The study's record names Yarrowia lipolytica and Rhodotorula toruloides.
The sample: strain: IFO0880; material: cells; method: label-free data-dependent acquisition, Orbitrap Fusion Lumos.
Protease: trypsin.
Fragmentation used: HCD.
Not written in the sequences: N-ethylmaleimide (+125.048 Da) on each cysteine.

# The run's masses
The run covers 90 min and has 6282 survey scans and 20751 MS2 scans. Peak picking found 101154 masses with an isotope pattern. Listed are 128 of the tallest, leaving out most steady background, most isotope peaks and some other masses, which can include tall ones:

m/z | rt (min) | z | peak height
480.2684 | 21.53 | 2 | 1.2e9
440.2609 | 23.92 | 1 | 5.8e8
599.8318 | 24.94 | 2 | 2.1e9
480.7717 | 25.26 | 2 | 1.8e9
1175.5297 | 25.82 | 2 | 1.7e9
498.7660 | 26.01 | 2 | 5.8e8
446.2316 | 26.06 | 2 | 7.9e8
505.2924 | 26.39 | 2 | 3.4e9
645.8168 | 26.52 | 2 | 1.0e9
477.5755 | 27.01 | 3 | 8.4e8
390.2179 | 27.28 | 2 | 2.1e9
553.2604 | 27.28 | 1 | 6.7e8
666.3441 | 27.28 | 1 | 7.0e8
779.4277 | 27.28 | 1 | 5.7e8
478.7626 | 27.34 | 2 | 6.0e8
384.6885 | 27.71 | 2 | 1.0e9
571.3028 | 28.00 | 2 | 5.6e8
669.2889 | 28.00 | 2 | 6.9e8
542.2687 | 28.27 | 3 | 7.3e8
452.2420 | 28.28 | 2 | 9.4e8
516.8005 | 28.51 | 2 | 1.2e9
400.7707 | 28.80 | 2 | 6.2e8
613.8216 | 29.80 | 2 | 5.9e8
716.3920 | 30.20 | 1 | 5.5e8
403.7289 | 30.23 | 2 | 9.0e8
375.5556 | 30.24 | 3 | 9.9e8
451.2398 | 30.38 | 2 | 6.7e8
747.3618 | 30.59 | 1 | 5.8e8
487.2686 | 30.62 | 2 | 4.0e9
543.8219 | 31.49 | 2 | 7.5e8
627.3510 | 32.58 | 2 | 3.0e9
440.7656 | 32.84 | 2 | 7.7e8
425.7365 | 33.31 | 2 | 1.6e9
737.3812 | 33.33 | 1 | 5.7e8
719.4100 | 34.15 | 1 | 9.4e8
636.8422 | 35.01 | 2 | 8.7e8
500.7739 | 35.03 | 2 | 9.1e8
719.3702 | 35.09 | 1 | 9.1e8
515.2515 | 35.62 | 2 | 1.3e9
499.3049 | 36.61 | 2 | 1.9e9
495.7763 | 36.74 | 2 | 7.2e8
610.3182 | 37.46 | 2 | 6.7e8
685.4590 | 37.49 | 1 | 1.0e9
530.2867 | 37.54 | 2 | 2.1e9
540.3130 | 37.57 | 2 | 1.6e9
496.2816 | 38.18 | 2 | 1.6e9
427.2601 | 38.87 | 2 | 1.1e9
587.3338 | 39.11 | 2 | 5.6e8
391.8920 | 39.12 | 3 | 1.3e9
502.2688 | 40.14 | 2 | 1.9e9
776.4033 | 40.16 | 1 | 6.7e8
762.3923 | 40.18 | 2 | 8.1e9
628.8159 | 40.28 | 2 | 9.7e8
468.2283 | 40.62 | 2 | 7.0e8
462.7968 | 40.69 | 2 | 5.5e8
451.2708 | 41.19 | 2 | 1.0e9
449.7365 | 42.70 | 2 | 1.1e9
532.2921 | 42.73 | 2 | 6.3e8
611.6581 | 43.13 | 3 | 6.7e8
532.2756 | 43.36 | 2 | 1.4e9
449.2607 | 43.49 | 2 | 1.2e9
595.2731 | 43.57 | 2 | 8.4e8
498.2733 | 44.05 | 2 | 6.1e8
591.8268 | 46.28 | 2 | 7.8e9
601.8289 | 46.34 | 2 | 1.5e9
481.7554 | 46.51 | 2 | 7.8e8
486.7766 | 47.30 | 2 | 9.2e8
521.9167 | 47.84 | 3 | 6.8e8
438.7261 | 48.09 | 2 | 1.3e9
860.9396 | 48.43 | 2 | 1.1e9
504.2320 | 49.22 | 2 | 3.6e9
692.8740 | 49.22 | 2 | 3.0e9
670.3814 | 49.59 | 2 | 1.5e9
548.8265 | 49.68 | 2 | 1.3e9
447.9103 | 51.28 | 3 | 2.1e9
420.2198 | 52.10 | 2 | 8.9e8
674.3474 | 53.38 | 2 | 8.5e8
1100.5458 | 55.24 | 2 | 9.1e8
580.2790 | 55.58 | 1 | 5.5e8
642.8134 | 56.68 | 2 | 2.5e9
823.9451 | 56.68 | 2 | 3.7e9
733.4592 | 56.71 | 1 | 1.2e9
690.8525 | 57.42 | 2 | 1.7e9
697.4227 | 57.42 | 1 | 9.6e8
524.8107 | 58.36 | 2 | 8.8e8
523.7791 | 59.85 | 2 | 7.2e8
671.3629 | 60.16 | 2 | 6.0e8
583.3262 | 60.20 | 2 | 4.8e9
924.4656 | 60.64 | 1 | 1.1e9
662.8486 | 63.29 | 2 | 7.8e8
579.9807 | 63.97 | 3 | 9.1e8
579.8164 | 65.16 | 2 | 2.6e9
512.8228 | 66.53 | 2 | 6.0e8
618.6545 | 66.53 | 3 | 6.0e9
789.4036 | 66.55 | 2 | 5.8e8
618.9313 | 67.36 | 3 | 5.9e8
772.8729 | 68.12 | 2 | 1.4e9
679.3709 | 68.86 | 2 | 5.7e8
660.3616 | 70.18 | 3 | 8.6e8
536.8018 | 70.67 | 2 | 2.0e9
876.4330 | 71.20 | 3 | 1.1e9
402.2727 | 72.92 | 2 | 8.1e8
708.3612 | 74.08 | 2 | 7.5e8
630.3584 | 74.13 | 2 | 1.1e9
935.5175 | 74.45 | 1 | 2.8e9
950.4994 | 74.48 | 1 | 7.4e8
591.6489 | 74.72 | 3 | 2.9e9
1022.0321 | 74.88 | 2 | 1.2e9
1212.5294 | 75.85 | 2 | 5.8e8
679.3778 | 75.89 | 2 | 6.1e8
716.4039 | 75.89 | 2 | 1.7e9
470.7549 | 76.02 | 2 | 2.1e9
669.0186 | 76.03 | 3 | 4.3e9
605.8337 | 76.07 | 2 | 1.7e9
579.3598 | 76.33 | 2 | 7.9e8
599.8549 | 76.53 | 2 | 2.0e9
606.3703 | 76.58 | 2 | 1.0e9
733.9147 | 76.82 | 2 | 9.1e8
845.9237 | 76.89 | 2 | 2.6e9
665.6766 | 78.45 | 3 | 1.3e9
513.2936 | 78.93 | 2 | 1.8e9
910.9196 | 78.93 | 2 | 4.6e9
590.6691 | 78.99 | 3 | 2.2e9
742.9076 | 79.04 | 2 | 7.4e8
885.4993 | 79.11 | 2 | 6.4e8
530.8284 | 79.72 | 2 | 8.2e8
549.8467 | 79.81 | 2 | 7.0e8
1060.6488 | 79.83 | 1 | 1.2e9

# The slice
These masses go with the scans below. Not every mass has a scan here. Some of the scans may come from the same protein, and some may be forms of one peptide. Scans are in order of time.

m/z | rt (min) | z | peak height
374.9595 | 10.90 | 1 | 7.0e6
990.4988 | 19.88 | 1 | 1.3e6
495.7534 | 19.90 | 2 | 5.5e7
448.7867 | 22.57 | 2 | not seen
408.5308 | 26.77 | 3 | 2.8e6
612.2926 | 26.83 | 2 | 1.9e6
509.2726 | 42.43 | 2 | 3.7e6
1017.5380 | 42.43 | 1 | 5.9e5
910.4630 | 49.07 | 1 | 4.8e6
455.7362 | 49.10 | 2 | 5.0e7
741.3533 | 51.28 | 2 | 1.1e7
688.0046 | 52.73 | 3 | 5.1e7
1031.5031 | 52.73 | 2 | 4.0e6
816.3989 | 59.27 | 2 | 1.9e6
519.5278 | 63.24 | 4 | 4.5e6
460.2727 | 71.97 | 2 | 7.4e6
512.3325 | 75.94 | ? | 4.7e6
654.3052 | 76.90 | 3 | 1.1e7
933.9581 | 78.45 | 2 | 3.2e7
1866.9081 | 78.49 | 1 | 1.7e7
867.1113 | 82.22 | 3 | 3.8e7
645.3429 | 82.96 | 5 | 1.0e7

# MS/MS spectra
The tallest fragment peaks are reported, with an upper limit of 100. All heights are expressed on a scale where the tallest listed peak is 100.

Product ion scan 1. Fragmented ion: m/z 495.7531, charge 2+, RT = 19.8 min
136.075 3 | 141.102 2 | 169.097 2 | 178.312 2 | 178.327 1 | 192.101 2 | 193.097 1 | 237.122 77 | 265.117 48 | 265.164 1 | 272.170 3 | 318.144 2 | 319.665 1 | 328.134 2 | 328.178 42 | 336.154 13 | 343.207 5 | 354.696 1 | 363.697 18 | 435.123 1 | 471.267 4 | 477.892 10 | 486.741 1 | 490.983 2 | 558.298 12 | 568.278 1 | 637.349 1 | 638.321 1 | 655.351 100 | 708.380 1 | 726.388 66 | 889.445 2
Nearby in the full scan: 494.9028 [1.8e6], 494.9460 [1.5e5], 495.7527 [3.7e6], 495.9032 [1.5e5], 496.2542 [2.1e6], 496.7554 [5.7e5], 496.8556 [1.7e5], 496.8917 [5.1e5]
Putative peptide: TYAPSQAPR - very strong, 99%
Source protein: Coatomer subunit beta' (FGENESH: predicted gene_1.424, A0A0K3C6U5)
Assignments:
y2: 272.170
y3: 343.207
y4: 471.267
y5: 558.298
y6: 655.351
y6++: 328.178
y7: 726.388
y7++: 363.697
y8: 889.445
b2: 265.117
b3: 336.154
y6-NH3: 638.321
y6-NH3++: 319.665
y7-H2O: 708.380
b3-H2O: 318.144
a2: 237.122
parent-H2O++: 486.741
AP-CO internal: 141.102
AP internal: 169.097
Y immonium: 136.075

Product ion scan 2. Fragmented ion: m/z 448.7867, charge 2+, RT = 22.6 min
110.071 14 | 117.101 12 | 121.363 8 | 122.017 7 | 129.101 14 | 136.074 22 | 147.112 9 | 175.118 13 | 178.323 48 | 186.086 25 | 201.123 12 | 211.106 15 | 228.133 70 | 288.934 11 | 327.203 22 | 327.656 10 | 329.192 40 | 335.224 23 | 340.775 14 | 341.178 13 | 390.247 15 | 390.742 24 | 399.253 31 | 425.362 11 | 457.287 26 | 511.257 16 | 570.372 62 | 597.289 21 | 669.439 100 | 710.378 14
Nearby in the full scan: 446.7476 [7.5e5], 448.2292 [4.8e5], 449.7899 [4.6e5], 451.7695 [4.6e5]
Putative peptide: VQVLKPGR - very strong, 99%
Source protein: Ubiquinol-cytochrome-c reductase complex subunit (QCR10)-domain containing protein (AAT19DRAFT_13608, A0A2T0AC13)
Assignments:
y1: 175.118
y3: 329.192
y4: 457.287
y5: 570.372
y6: 669.439
y6++: 335.224
y7++: 399.253
b2: 228.133
b3: 327.203
y7-NH3++: 390.742
b2-NH3: 211.106

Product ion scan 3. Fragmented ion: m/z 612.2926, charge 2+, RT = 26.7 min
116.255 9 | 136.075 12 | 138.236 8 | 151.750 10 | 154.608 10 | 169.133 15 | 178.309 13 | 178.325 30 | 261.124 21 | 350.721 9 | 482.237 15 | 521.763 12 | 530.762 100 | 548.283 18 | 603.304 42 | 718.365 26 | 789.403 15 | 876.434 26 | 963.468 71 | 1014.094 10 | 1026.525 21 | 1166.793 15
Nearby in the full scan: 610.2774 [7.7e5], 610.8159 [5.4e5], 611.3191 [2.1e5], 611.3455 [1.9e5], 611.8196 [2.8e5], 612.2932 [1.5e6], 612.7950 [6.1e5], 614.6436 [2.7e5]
Putative peptide: YPSSASTAFHR - very strong, 99%
Source protein: Mitochondrial distribution and morphology protein 34 (MDM34, A0A511KJR1)
Assignments:
y6: 718.365
y7: 789.403
y8: 876.434
y9: 963.468
y9++: 482.237
y10++: 530.762
b2: 261.124
y10-H2O++: 521.763
Y immonium: 136.075

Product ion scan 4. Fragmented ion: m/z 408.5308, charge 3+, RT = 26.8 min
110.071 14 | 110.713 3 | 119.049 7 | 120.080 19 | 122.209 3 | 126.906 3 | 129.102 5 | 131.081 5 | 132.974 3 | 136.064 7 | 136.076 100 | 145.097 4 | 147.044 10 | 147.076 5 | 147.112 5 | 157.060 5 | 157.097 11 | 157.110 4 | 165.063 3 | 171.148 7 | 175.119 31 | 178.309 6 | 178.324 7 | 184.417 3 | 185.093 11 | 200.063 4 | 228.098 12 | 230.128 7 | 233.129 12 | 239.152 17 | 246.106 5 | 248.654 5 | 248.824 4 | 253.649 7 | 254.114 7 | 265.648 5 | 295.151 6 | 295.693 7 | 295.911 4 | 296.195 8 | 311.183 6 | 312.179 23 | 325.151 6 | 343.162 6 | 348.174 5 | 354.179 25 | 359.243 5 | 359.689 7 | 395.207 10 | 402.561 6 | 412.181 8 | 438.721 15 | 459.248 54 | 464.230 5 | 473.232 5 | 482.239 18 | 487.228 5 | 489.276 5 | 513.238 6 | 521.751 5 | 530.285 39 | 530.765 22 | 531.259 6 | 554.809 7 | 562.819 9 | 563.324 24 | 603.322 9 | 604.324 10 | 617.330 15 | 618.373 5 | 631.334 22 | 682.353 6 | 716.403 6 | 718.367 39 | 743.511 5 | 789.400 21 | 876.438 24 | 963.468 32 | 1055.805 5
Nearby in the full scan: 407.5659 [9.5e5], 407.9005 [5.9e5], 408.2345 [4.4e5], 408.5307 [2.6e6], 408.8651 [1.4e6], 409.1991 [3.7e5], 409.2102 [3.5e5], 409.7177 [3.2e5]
Same neutral mass as scan 3, in a different charge state and at about the same time. Recurring here: scan 3's y6, y7, y8, y9, y9++ and y10++.
Putative peptide: YPSSASTAFHR - very strong, 99%
Source protein: Mitochondrial distribution and morphology protein 34 (MDM34, A0A511KJR1)
Assignments:
y1: 175.119
y2: 312.179
y3: 459.248
y3++: 230.128
y4: 530.285
y4++: 265.648
y5: 631.334
y6: 718.367
y6++: 359.689
y7: 789.400
y7++: 395.207
y8: 876.438
y8++: 438.721
y9: 963.468
y9++: 482.239
y10++: 530.765
y10+++: 354.179
y1-H2O: 157.110
y2-NH3: 295.151
y9-H2O++: 473.232
a2: 233.129
PS-CO internal: 157.097
PS internal: 185.093
PSSA internal: 343.162
H immonium: 110.071
F immonium: 120.080
Y immonium: 136.076

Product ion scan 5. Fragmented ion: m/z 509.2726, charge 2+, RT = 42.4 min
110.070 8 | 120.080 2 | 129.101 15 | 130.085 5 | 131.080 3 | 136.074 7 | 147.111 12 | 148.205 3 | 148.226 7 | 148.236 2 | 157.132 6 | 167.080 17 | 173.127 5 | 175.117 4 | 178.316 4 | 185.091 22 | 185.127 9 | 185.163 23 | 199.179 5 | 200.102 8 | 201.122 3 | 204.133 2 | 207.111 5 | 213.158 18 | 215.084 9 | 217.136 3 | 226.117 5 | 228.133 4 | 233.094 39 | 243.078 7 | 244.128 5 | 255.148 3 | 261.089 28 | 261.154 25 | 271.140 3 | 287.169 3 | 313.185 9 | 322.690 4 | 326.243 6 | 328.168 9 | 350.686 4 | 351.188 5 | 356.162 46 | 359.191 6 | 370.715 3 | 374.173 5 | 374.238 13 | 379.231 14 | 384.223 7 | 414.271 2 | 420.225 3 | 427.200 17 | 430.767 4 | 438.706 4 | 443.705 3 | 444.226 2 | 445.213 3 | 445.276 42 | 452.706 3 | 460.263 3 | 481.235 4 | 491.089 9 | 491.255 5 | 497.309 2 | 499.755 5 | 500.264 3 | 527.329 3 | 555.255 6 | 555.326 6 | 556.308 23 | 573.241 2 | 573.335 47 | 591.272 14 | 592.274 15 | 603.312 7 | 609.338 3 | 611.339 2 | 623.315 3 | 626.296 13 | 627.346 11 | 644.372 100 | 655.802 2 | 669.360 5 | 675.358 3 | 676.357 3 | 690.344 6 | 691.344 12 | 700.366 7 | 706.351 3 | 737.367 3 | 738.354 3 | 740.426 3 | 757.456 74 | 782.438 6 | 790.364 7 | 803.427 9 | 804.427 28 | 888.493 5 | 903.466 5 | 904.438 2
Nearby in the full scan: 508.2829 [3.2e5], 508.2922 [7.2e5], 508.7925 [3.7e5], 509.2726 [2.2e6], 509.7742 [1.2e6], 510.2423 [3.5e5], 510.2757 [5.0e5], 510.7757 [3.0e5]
Putative peptide: EMLAQALNK - very strong, 99%
Source protein: Mitochondrial distribution and morphology protein 34 (MDM34, A0A511KJR1)
Assignments:
y1: 147.111
y2: 261.154
y3: 374.238
y4: 445.276
y5: 573.335
y5++: 287.169
y6: 644.372
y6++: 322.690
y7: 757.456
y7++: 379.231
y8: 888.493
b2: 261.089
b3: 374.173
b4: 445.213
y1-H2O: 129.101
y1-NH3: 130.085
y2-NH3: 244.128
y5-NH3: 556.308
y6-NH3: 627.346
y7-NH3: 740.426
y7-NH3++: 370.715
b2-H2O: 243.078
b3-H2O: 356.162
b4-H2O: 427.200
b5-H2O: 555.255
b6-H2O: 626.296
a2: 233.094
parent-H2O++: 500.264
LA-CO internal: 157.132
LA internal: 185.127
AQ internal: 200.102
LN internal: 228.133
AQA internal: 271.140
LAQ internal: 313.185
LAQA internal: 384.223
MLAQ internal: 444.226

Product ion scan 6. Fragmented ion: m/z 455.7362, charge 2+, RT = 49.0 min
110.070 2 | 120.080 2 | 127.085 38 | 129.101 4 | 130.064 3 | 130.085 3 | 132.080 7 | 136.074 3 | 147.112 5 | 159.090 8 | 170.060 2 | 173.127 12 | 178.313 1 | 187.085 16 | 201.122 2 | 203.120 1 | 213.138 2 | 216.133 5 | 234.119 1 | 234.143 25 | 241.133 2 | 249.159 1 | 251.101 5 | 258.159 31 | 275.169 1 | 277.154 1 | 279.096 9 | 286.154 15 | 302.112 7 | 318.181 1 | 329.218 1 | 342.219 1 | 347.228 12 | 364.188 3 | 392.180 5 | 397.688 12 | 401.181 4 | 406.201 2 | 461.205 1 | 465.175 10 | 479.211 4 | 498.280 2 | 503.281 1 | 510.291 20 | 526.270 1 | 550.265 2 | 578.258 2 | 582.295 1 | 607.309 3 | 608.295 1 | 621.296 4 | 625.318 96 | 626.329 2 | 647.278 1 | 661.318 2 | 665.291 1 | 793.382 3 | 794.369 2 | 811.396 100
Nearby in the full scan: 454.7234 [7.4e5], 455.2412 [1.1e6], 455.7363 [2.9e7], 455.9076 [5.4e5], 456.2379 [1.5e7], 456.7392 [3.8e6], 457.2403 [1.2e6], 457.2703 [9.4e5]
Putative peptide: VWDYLSK - very strong, 99%
Source protein: Coatomer subunit beta' (FGENESH: predicted gene_1.424, A0A0K3C6U5)
Assignments:
y1: 147.112
y2: 234.143
y3: 347.228
y4: 510.291
y5: 625.318
y6: 811.396
y6++: 406.201
b2: 286.154
b3: 401.181
y1-H2O: 129.101
y1-NH3: 130.085
y2-H2O: 216.133
y3-H2O: 329.218
y5-H2O: 607.309
y5-NH3: 608.295
y6-H2O: 793.382
y6-NH3: 794.369
y6-NH3++: 397.688
a2: 258.159
LS-CO internal: 173.127
LS internal: 201.122
YL-CO internal: 249.159
DY-CO internal: 251.101
YL internal: 277.154
DY internal: 279.096
WD internal: 302.112
YLS internal: 364.188
DYL internal: 392.180
WDY internal: 465.175
DYLS internal: 479.211
WDYL internal: 578.258
Y immonium: 136.074
W immonium: 159.090

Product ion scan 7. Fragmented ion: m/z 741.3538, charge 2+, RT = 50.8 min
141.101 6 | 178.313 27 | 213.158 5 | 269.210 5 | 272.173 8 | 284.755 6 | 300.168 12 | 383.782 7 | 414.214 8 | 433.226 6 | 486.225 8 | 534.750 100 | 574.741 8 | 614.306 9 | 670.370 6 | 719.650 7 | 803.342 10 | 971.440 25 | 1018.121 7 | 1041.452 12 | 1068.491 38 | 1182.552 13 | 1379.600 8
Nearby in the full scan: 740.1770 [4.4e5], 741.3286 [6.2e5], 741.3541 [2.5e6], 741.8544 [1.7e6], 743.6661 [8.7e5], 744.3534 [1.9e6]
Putative peptide: LWNPPAPDSDVDR - strong, 90%
Source protein: Uncharacterized protein (FGENESH: predicted gene_8.456, A0A0K3CJP3)
Assignments:
y7: 803.342
y9: 971.440
y9++: 486.225
y10: 1068.491
y10++: 534.750
y11: 1182.552
b2: 300.168
b3: 414.214
a2: 272.173

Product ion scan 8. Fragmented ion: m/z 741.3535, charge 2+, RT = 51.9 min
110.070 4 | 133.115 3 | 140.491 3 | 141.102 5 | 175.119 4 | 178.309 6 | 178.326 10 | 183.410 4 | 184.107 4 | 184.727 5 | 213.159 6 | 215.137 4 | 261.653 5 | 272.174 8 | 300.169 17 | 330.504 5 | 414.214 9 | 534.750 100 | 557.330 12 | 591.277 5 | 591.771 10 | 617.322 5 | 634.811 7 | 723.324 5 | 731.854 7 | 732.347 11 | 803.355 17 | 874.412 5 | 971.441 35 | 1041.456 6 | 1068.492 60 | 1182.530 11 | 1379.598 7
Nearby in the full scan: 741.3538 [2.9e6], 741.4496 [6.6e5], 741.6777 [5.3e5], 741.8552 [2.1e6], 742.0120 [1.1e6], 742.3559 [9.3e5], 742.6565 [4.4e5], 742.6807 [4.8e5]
Same precursor as scan 7. The peaks in common include scan 7's b2, b3, y7, y9, y10, y10++ and y11.
Putative peptide: LWNPPAPDSDVDR - very strong, 99%
Source protein: Uncharacterized protein (FGENESH: predicted gene_8.456, A0A0K3CJP3)
Assignments:
y1: 175.119
y5: 591.277
y7: 803.355
y9: 971.441
y10: 1068.492
y10++: 534.750
y11: 1182.530
y11++: 591.771
b2: 300.169
b3: 414.214
b8-NH3: 874.412
a2: 272.174
parent-H2O++: 732.347

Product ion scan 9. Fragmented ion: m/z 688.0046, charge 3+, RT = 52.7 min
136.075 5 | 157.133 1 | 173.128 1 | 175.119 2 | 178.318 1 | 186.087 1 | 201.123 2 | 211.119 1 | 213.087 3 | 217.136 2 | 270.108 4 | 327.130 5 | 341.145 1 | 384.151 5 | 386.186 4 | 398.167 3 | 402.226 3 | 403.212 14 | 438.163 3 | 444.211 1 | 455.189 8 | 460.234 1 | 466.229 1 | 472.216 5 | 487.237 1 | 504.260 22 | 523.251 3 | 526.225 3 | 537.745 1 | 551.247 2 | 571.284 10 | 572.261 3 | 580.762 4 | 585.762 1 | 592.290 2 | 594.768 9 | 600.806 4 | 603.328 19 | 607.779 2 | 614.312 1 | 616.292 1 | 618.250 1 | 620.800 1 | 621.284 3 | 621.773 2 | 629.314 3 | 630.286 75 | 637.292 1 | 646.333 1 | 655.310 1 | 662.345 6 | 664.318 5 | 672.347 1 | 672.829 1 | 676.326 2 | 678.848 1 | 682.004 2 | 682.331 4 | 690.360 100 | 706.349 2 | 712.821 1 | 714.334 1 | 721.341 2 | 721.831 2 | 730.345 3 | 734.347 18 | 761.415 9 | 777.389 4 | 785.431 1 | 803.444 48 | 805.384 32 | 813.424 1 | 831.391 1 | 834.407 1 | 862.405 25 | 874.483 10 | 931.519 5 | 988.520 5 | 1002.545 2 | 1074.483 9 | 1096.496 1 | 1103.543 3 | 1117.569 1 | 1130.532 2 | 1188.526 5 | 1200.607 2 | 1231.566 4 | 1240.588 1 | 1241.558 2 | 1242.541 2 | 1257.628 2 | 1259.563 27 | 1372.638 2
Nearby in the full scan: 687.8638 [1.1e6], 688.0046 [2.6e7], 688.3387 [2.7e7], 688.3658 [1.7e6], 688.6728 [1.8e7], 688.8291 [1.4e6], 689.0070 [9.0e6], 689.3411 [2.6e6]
Putative peptide: AREDVYAGPDNAISVTPMR - very strong, 99%
Source protein: BY PROTMAP: gi|472585471|gb|EMS23025.1| acetyltransferase GNAT family [Rhodosporidium toruloides NP11] gi|647399415|emb|CDR44166.1| RHTO0S09e00760g1_1 [Rhodosporidium toruloides] (FGENESH: predicted gene_11.304, A0A0K3CMN7)
Assignments:
y1: 175.119
y3: 403.212
y4: 504.260
y5: 603.328
y6: 690.360
y7: 803.444
y7++: 402.226
y8: 874.483
y9: 988.520
y10: 1103.543
y11: 1200.607
y11++: 600.806
y12: 1257.628
y12++: 629.314
b4: 472.216
b5: 571.284
b6: 734.347
b7: 805.384
b8: 862.405
b10: 1074.483
b10++: 537.745
b11: 1188.526
b11++: 594.768
b12: 1259.563
b12++: 630.286
b13: 1372.638
b14++: 730.345
y3-NH3: 386.186
y4-NH3: 487.237
y6-H2O: 672.347
y7-H2O: 785.431
y11-NH3++: 592.290
y12-NH3: 1240.588
y12-NH3++: 620.800
b2-NH3: 211.119
b4-NH3: 455.189
b11-H2O++: 585.762
b12-H2O: 1241.558
b12-NH3: 1242.541
b12-H2O++: 621.284
b12-NH3++: 621.773
b14-H2O++: 721.341
b14-NH3++: 721.831
a6: 706.349
a7: 777.389
a8: 834.407
a12: 1231.566
parent-H2O+++: 682.004
parent-NH3+++: 682.331
IS-CO internal: 173.128
NA internal: 186.087
IS internal: 201.123
PD internal: 213.087
GPD internal: 270.108
PDN internal: 327.130
AGPD internal: 341.145
GPDN internal: 384.151
PDNA internal: 398.167
Y immonium: 136.075
Probably co-isolated: LGSDAGIVGESLTR/2 at m/z 687.86, with b5 444.211, b7 614.312, y6 662.345, y7 761.415, y9 931.519

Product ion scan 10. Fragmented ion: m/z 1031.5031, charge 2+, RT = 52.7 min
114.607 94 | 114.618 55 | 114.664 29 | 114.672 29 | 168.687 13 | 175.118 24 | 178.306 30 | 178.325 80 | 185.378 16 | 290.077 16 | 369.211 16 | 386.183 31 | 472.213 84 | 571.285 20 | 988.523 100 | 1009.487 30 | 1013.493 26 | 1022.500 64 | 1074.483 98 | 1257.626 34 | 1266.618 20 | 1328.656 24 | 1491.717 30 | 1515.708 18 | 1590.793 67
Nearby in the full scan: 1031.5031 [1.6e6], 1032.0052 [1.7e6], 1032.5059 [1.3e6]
Same neutral mass as scan 9, at another charge and at about the same time. Recurring here: scan 9's b4, b5, b10, y1, y9 and y12.
Putative peptide: AREDVYAGPDNAISVTPMR - strong, 90%
Source protein: BY PROTMAP: gi|472585471|gb|EMS23025.1| acetyltransferase GNAT family [Rhodosporidium toruloides NP11] gi|647399415|emb|CDR44166.1| RHTO0S09e00760g1_1 [Rhodosporidium toruloides] (FGENESH: predicted gene_11.304, A0A0K3CMN7)
Assignments:
y1: 175.118
y9: 988.523
y12: 1257.626
y13: 1328.656
y14: 1491.717
y15: 1590.793
b4: 472.213
b5: 571.285
b10: 1074.483
y3-NH3: 386.183
parent-H2O++: 1022.500

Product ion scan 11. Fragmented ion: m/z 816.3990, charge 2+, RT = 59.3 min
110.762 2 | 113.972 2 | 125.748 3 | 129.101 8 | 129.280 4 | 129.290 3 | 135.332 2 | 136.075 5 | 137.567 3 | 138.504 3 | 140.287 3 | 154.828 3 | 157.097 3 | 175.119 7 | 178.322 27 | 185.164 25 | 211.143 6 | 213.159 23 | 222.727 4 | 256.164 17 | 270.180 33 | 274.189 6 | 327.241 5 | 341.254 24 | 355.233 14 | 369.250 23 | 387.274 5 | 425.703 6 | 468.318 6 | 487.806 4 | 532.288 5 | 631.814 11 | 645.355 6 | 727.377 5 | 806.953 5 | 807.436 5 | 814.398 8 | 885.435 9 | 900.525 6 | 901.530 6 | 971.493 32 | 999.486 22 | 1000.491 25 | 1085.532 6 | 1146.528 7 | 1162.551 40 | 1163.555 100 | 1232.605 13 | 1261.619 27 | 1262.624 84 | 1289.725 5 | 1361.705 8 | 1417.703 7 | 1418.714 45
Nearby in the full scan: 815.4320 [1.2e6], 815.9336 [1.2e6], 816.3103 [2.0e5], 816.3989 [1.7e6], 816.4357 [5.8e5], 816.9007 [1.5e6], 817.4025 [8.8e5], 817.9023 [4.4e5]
Putative peptide: unidentified

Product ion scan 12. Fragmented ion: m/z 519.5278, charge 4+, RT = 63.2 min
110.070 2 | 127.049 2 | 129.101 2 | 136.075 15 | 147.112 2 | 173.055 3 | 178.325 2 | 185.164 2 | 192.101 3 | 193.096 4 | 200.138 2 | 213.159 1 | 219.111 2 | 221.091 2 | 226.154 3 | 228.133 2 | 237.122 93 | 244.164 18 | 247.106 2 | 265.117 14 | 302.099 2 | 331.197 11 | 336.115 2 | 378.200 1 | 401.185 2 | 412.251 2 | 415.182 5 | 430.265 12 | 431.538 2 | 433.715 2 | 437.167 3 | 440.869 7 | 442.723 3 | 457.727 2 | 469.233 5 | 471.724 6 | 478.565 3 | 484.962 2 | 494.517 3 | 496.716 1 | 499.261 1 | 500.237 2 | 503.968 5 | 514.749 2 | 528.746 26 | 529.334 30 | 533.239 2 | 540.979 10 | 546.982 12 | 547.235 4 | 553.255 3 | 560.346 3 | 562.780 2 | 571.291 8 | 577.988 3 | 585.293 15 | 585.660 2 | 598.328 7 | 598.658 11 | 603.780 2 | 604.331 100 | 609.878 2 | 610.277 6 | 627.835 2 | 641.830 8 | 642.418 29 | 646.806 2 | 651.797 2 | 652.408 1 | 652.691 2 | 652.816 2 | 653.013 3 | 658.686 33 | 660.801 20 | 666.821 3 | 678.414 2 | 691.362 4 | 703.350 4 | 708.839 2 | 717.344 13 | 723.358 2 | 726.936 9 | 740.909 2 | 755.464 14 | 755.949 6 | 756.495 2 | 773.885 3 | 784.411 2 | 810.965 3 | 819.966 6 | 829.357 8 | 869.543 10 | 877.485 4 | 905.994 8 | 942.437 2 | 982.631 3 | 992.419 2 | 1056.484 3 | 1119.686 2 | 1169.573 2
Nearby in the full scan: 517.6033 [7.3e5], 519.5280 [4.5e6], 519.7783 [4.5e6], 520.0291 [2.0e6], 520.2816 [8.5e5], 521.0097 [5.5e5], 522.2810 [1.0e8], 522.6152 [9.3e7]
Putative peptide: TYGDEGPHVHLNILVVSPK - very strong, 99%
Source protein: BY PROTMAP: gi|472585471|gb|EMS23025.1| acetyltransferase GNAT family [Rhodosporidium toruloides NP11] gi|647399415|emb|CDR44166.1| RHTO0S09e00760g1_1 [Rhodosporidium toruloides] (FGENESH: predicted gene_11.304, A0A0K3CMN7)
Assignments:
y1: 147.112
y2: 244.164
y3: 331.197
y4: 430.265
y5: 529.334
y6: 642.418
y8: 869.543
y9: 982.631
y10: 1119.686
y10++: 560.346
y11++: 609.878
y12++: 678.414
y13++: 726.936
y13+++: 484.962
y14+++: 503.968
y15++: 819.966
y15+++: 546.982
y16++: 877.485
y17++: 905.994
y17+++: 604.331
y18+++: 658.686
b2: 265.117
b4: 437.167
b10++: 547.235
b11++: 603.780
b12++: 660.801
b12+++: 440.869
b13++: 717.344
b13+++: 478.565
b14++: 773.885
y1-H2O: 129.101
y2-H2O: 226.154
y4-H2O: 412.251
y15-H2O++: 810.965
b2-H2O: 247.106
b12-H2O++: 651.797
a2: 237.122
GD internal: 173.055
LV-CO internal: 185.164
YG-CO internal: 193.096
LN-CO internal: 200.138
LV internal: 213.159
YG internal: 221.091
LN internal: 228.133
GDE internal: 302.099
H immonium: 110.070
Y immonium: 136.075

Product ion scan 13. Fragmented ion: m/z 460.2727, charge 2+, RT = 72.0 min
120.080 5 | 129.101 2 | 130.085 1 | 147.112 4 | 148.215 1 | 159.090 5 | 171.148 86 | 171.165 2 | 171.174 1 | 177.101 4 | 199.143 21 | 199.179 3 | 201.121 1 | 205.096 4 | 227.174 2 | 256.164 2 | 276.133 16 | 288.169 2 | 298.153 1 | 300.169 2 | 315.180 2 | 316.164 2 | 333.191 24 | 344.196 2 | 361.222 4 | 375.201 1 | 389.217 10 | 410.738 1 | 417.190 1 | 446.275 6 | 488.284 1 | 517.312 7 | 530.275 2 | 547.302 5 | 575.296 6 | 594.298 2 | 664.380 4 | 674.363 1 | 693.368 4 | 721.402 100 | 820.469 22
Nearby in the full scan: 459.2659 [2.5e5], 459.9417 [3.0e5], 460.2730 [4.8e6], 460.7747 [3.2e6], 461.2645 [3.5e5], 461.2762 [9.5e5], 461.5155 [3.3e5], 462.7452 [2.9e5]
Putative peptide: VVGFALWK - very strong, 99%
Source protein: BY PROTMAP: gi|472585471|gb|EMS23025.1| acetyltransferase GNAT family [Rhodosporidium toruloides NP11] gi|647399415|emb|CDR44166.1| RHTO0S09e00760g1_1 [Rhodosporidium toruloides] (FGENESH: predicted gene_11.304, A0A0K3CMN7)
Assignments:
y1: 147.112
y2: 333.191
y3: 446.275
y4: 517.312
y5: 664.380
y6: 721.402
y7: 820.469
y7++: 410.738
b2: 199.143
b3: 256.164
y1-H2O: 129.101
y1-NH3: 130.085
y2-H2O: 315.180
y2-NH3: 316.164
a2: 171.148
GF-CO internal: 177.101
GF internal: 205.096
GFA internal: 276.133
LW internal: 300.169
VGFA internal: 375.201
GFAL internal: 389.217
F immonium: 120.080
W immonium: 159.090

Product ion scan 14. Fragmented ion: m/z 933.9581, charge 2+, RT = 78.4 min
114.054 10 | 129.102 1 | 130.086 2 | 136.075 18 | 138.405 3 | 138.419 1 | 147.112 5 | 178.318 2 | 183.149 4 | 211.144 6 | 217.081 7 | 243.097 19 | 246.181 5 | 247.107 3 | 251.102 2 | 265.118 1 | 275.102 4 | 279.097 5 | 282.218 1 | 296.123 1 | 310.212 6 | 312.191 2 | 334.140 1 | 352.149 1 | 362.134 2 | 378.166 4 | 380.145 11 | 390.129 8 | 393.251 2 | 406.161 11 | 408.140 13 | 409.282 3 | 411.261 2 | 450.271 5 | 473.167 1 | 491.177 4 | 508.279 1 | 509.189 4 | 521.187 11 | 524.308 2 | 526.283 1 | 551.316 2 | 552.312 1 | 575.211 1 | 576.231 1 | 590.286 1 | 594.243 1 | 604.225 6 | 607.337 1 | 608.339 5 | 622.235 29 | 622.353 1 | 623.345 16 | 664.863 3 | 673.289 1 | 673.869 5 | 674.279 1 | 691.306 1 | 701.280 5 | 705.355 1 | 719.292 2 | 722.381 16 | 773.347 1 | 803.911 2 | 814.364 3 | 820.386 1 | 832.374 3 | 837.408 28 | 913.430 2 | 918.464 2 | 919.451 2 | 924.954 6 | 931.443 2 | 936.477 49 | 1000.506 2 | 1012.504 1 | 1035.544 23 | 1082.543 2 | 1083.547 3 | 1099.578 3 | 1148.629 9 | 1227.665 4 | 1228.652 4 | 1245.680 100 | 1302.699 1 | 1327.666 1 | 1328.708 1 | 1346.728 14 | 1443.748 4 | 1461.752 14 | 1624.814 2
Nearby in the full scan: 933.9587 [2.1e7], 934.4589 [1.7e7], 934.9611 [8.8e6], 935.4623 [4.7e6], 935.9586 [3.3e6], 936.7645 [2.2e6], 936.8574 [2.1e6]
Putative peptide: (+42.01)-AEYDTPLVVDNGTGFVK - very strong, 99%
Source protein: Actin-related protein 2 (FGENESH: predicted gene_11.37, A0A0K3CMH8)
Assignments:
y1: 147.112
y2: 246.181
y3: 393.251
y4: 450.271
y5: 551.316
y6: 608.339
y7: 722.381
y8: 837.408
y9: 936.477
y10: 1035.544
y11: 1148.629
y12: 1245.680
y12++: 623.345
y13: 1346.728
y13++: 673.869
y14: 1461.752
y15: 1624.814
b1: 114.054
b2: 243.097
b3: 406.161
b4: 521.187
b5: 622.235
b6: 719.292
b7: 832.374
b8: 931.443
y1-H2O: 129.102
y1-NH3: 130.086
y7-NH3: 705.355
y8-NH3: 820.386
y9-H2O: 918.464
y9-NH3: 919.451
y12-H2O: 1227.665
y12-NH3: 1228.652
y13-H2O: 1328.708
y13-H2O++: 664.863
y14-H2O: 1443.748
y15-H2O++: 803.911
b5-H2O: 604.225
b6-H2O: 701.280
b7-H2O: 814.364
b8-H2O: 913.430
b9-H2O: 1012.504
a3: 378.166
a5: 594.243
parent-H2O++: 924.954
PL-CO internal: 183.149
PL internal: 211.144
DT internal: 217.081
YD-CO internal: 251.102
YD internal: 279.097
PLV internal: 310.212
TPL internal: 312.191
YDT-H2O internal: 362.134
YDT internal: 380.145
EYD-H2O internal: 390.129
EYD internal: 408.140
PLVV internal: 409.282
TPLV internal: 411.261
EYDT internal: 509.189
PLVVD internal: 524.308
Y immonium: 136.075

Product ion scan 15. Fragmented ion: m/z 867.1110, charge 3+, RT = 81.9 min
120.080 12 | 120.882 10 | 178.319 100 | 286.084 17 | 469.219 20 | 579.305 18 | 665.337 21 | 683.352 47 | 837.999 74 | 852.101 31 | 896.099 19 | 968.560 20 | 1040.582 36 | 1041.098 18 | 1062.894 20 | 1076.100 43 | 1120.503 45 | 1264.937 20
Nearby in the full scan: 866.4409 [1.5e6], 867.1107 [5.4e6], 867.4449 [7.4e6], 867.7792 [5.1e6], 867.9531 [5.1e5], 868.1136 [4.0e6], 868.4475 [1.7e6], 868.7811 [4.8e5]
Putative peptide: CGYAGSNFPAHTFPSIIGRPILR - weak, 60%; or something unlisted - weak, 40%
Source protein: Actin-related protein 2 (FGENESH: predicted gene_11.37, A0A0K3CMH8), if the peptide is right
Assignments:
y15++: 837.999
y17++: 968.560
y19++: 1040.582
y20++: 1076.100
b2: 286.084
F immonium: 120.080

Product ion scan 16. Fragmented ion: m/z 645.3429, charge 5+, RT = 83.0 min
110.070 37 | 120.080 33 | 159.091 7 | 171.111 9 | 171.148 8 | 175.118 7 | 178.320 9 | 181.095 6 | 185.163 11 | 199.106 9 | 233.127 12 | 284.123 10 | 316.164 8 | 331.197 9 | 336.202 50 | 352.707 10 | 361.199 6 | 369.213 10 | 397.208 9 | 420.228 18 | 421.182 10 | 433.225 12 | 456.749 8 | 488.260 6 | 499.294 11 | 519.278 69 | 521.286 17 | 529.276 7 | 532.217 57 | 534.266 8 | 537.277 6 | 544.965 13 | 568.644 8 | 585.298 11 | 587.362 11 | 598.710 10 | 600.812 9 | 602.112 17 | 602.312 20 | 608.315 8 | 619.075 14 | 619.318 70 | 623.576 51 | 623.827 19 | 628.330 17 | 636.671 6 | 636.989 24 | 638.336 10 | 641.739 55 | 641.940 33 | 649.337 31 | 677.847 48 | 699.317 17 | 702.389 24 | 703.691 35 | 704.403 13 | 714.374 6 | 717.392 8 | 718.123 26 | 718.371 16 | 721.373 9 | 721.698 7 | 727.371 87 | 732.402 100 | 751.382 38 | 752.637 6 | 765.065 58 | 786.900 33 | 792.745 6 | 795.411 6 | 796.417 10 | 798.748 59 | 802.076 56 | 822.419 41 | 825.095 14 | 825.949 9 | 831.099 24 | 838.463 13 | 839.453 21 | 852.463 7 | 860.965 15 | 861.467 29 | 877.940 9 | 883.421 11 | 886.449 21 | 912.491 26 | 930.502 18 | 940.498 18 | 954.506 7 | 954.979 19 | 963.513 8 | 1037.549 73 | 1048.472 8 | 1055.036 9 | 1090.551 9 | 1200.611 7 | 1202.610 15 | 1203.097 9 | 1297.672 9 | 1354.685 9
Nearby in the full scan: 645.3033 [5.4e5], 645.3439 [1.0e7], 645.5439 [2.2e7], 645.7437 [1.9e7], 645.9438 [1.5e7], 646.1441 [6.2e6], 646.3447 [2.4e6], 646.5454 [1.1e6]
Putative peptide: VVHPADLPTLASLHQAAFGPYPTHDLLWR - very strong, 99%
Source protein: BY PROTMAP: gi|472585471|gb|EMS23025.1| acetyltransferase GNAT family [Rhodosporidium toruloides NP11] gi|647399415|emb|CDR44166.1| RHTO0S09e00760g1_1 [Rhodosporidium toruloides] (FGENESH: predicted gene_11.304, A0A0K3CMN7)
Assignments:
y1: 175.118
y2: 361.199
y4: 587.362
y5: 702.389
y6: 839.453
y6++: 420.228
y7: 940.498
y8: 1037.549
y8++: 519.278
y9: 1200.611
y9++: 600.812
y10: 1297.672
y10++: 649.337
y10+++: 433.225
y11: 1354.685
y11++: 677.847
y12++: 751.382
y13++: 786.900
y14++: 822.419
y15++: 886.449
y16++: 954.979
y16+++: 636.989
y18++: 1055.036
y18+++: 703.691
y19++: 1090.551
y19+++: 727.371
y20+++: 765.065
y21+++: 798.748
y22+++: 831.099
b3: 336.202
b6: 619.318
b7: 732.402
b9: 930.502
b16++: 825.949
b17++: 861.467
b19++: 963.513
b23+++: 795.411
y15-NH3++: 877.940
b9-H2O: 912.491
b9-H2O++: 456.749
b14-H2O++: 717.392
b17-H2O++: 852.463
b19-H2O++: 954.506
a2: 171.148
a7: 704.403
parent-H2O^5: 641.739
parent-NH3^5: 641.940
PT-CO internal: 171.111
PT-H2O internal: 181.095
PT internal: 199.106
PAD internal: 284.123
PADL internal: 397.208
HPAD internal: 421.182
H immonium: 110.070
F immonium: 120.080
W immonium: 159.091

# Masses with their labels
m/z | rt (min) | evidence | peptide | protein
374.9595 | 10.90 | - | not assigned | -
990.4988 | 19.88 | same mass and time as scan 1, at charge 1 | TYAPSQAPR | Coatomer subunit beta' (A0A0K3C6U5)
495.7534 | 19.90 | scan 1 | TYAPSQAPR | Coatomer subunit beta' (A0A0K3C6U5)
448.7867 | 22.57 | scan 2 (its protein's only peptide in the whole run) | VQVLKPGR | Ubiquinol-cytochrome-c reductase complex subunit (QCR10)-domain containing protein (A0A2T0AC13) (rests on one peptide)
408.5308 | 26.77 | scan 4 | YPSSASTAFHR | MDM34
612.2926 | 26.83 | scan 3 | YPSSASTAFHR | MDM34
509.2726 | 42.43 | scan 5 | EMLAQALNK | MDM34
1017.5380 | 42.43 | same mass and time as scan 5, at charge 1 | EMLAQALNK | MDM34
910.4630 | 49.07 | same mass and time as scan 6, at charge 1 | VWDYLSK | Coatomer subunit beta' (A0A0K3C6U5)
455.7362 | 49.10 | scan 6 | VWDYLSK | Coatomer subunit beta' (A0A0K3C6U5)
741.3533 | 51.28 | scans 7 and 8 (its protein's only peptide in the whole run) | LWNPPAPDSDVDR | Uncharacterized protein (A0A0K3CJP3) (rests on one peptide)
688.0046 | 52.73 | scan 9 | AREDVYAGPDNAISVTPMR | BY PROTMAP: gi|472585471|gb|EMS23025.1| acetyltransferase GNAT family [Rhodosporidium toruloides NP11] gi|647399415|emb|CDR44166.1| RHTO0S09e00760g1_1 [Rhodosporidium toruloides] (A0A0K3CMN7)
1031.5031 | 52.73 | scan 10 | AREDVYAGPDNAISVTPMR | BY PROTMAP: gi|472585471|gb|EMS23025.1| acetyltransferase GNAT family [Rhodosporidium toruloides NP11] gi|647399415|emb|CDR44166.1| RHTO0S09e00760g1_1 [Rhodosporidium toruloides] (A0A0K3CMN7)
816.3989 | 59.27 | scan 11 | not assigned | -
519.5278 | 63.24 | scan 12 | TYGDEGPHVHLNILVVSPK | BY PROTMAP: gi|472585471|gb|EMS23025.1| acetyltransferase GNAT family [Rhodosporidium toruloides NP11] gi|647399415|emb|CDR44166.1| RHTO0S09e00760g1_1 [Rhodosporidium toruloides] (A0A0K3CMN7)
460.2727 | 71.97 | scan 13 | VVGFALWK | BY PROTMAP: gi|472585471|gb|EMS23025.1| acetyltransferase GNAT family [Rhodosporidium toruloides NP11] gi|647399415|emb|CDR44166.1| RHTO0S09e00760g1_1 [Rhodosporidium toruloides] (A0A0K3CMN7)
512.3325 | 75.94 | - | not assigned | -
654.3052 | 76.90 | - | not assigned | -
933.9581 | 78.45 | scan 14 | (+42.01)-AEYDTPLVVDNGTGFVK | Actin-related protein 2 (A0A0K3CMH8)
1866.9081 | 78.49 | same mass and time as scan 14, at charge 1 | (+42.01)-AEYDTPLVVDNGTGFVK | Actin-related protein 2 (A0A0K3CMH8)
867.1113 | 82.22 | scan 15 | CGYAGSNFPAHTFPSIIGRPILR (uncertain) | Actin-related protein 2 (A0A0K3CMH8), if the peptide is right
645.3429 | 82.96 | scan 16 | VVHPADLPTLASLHQAAFGPYPTHDLLWR | BY PROTMAP: gi|472585471|gb|EMS23025.1| acetyltransferase GNAT family [Rhodosporidium toruloides NP11] gi|647399415|emb|CDR44166.1| RHTO0S09e00760g1_1 [Rhodosporidium toruloides] (A0A0K3CMN7)

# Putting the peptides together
- Scans 1 and 6: 2 peptides of Coatomer subunit beta' (FGENESH: predicted gene_1.424, A0A0K3C6U5). These scans cover residues 212-218 and 763-771 of its 900 residues.
- Scans 3, 4 and 5: 2 peptides of Mitochondrial distribution and morphology protein 34 (MDM34, A0A511KJR1). These scans cover residues 20-28 and 533-543 of its 1009 residues.
- Scans 9, 10, 12, 13 and 16: 4 peptides of BY PROTMAP: gi|472585471|gb|EMS23025.1| acetyltransferase GNAT family [Rhodosporidium toruloides NP11] gi|647399415|emb|CDR44166.1| RHTO0S09e00760g1_1 [Rhodosporidium toruloides] (FGENESH: predicted gene_11.304, A0A0K3CMN7). These scans cover residues 8-36, 72-79, 535-553 and 598-616 of its 623 residues.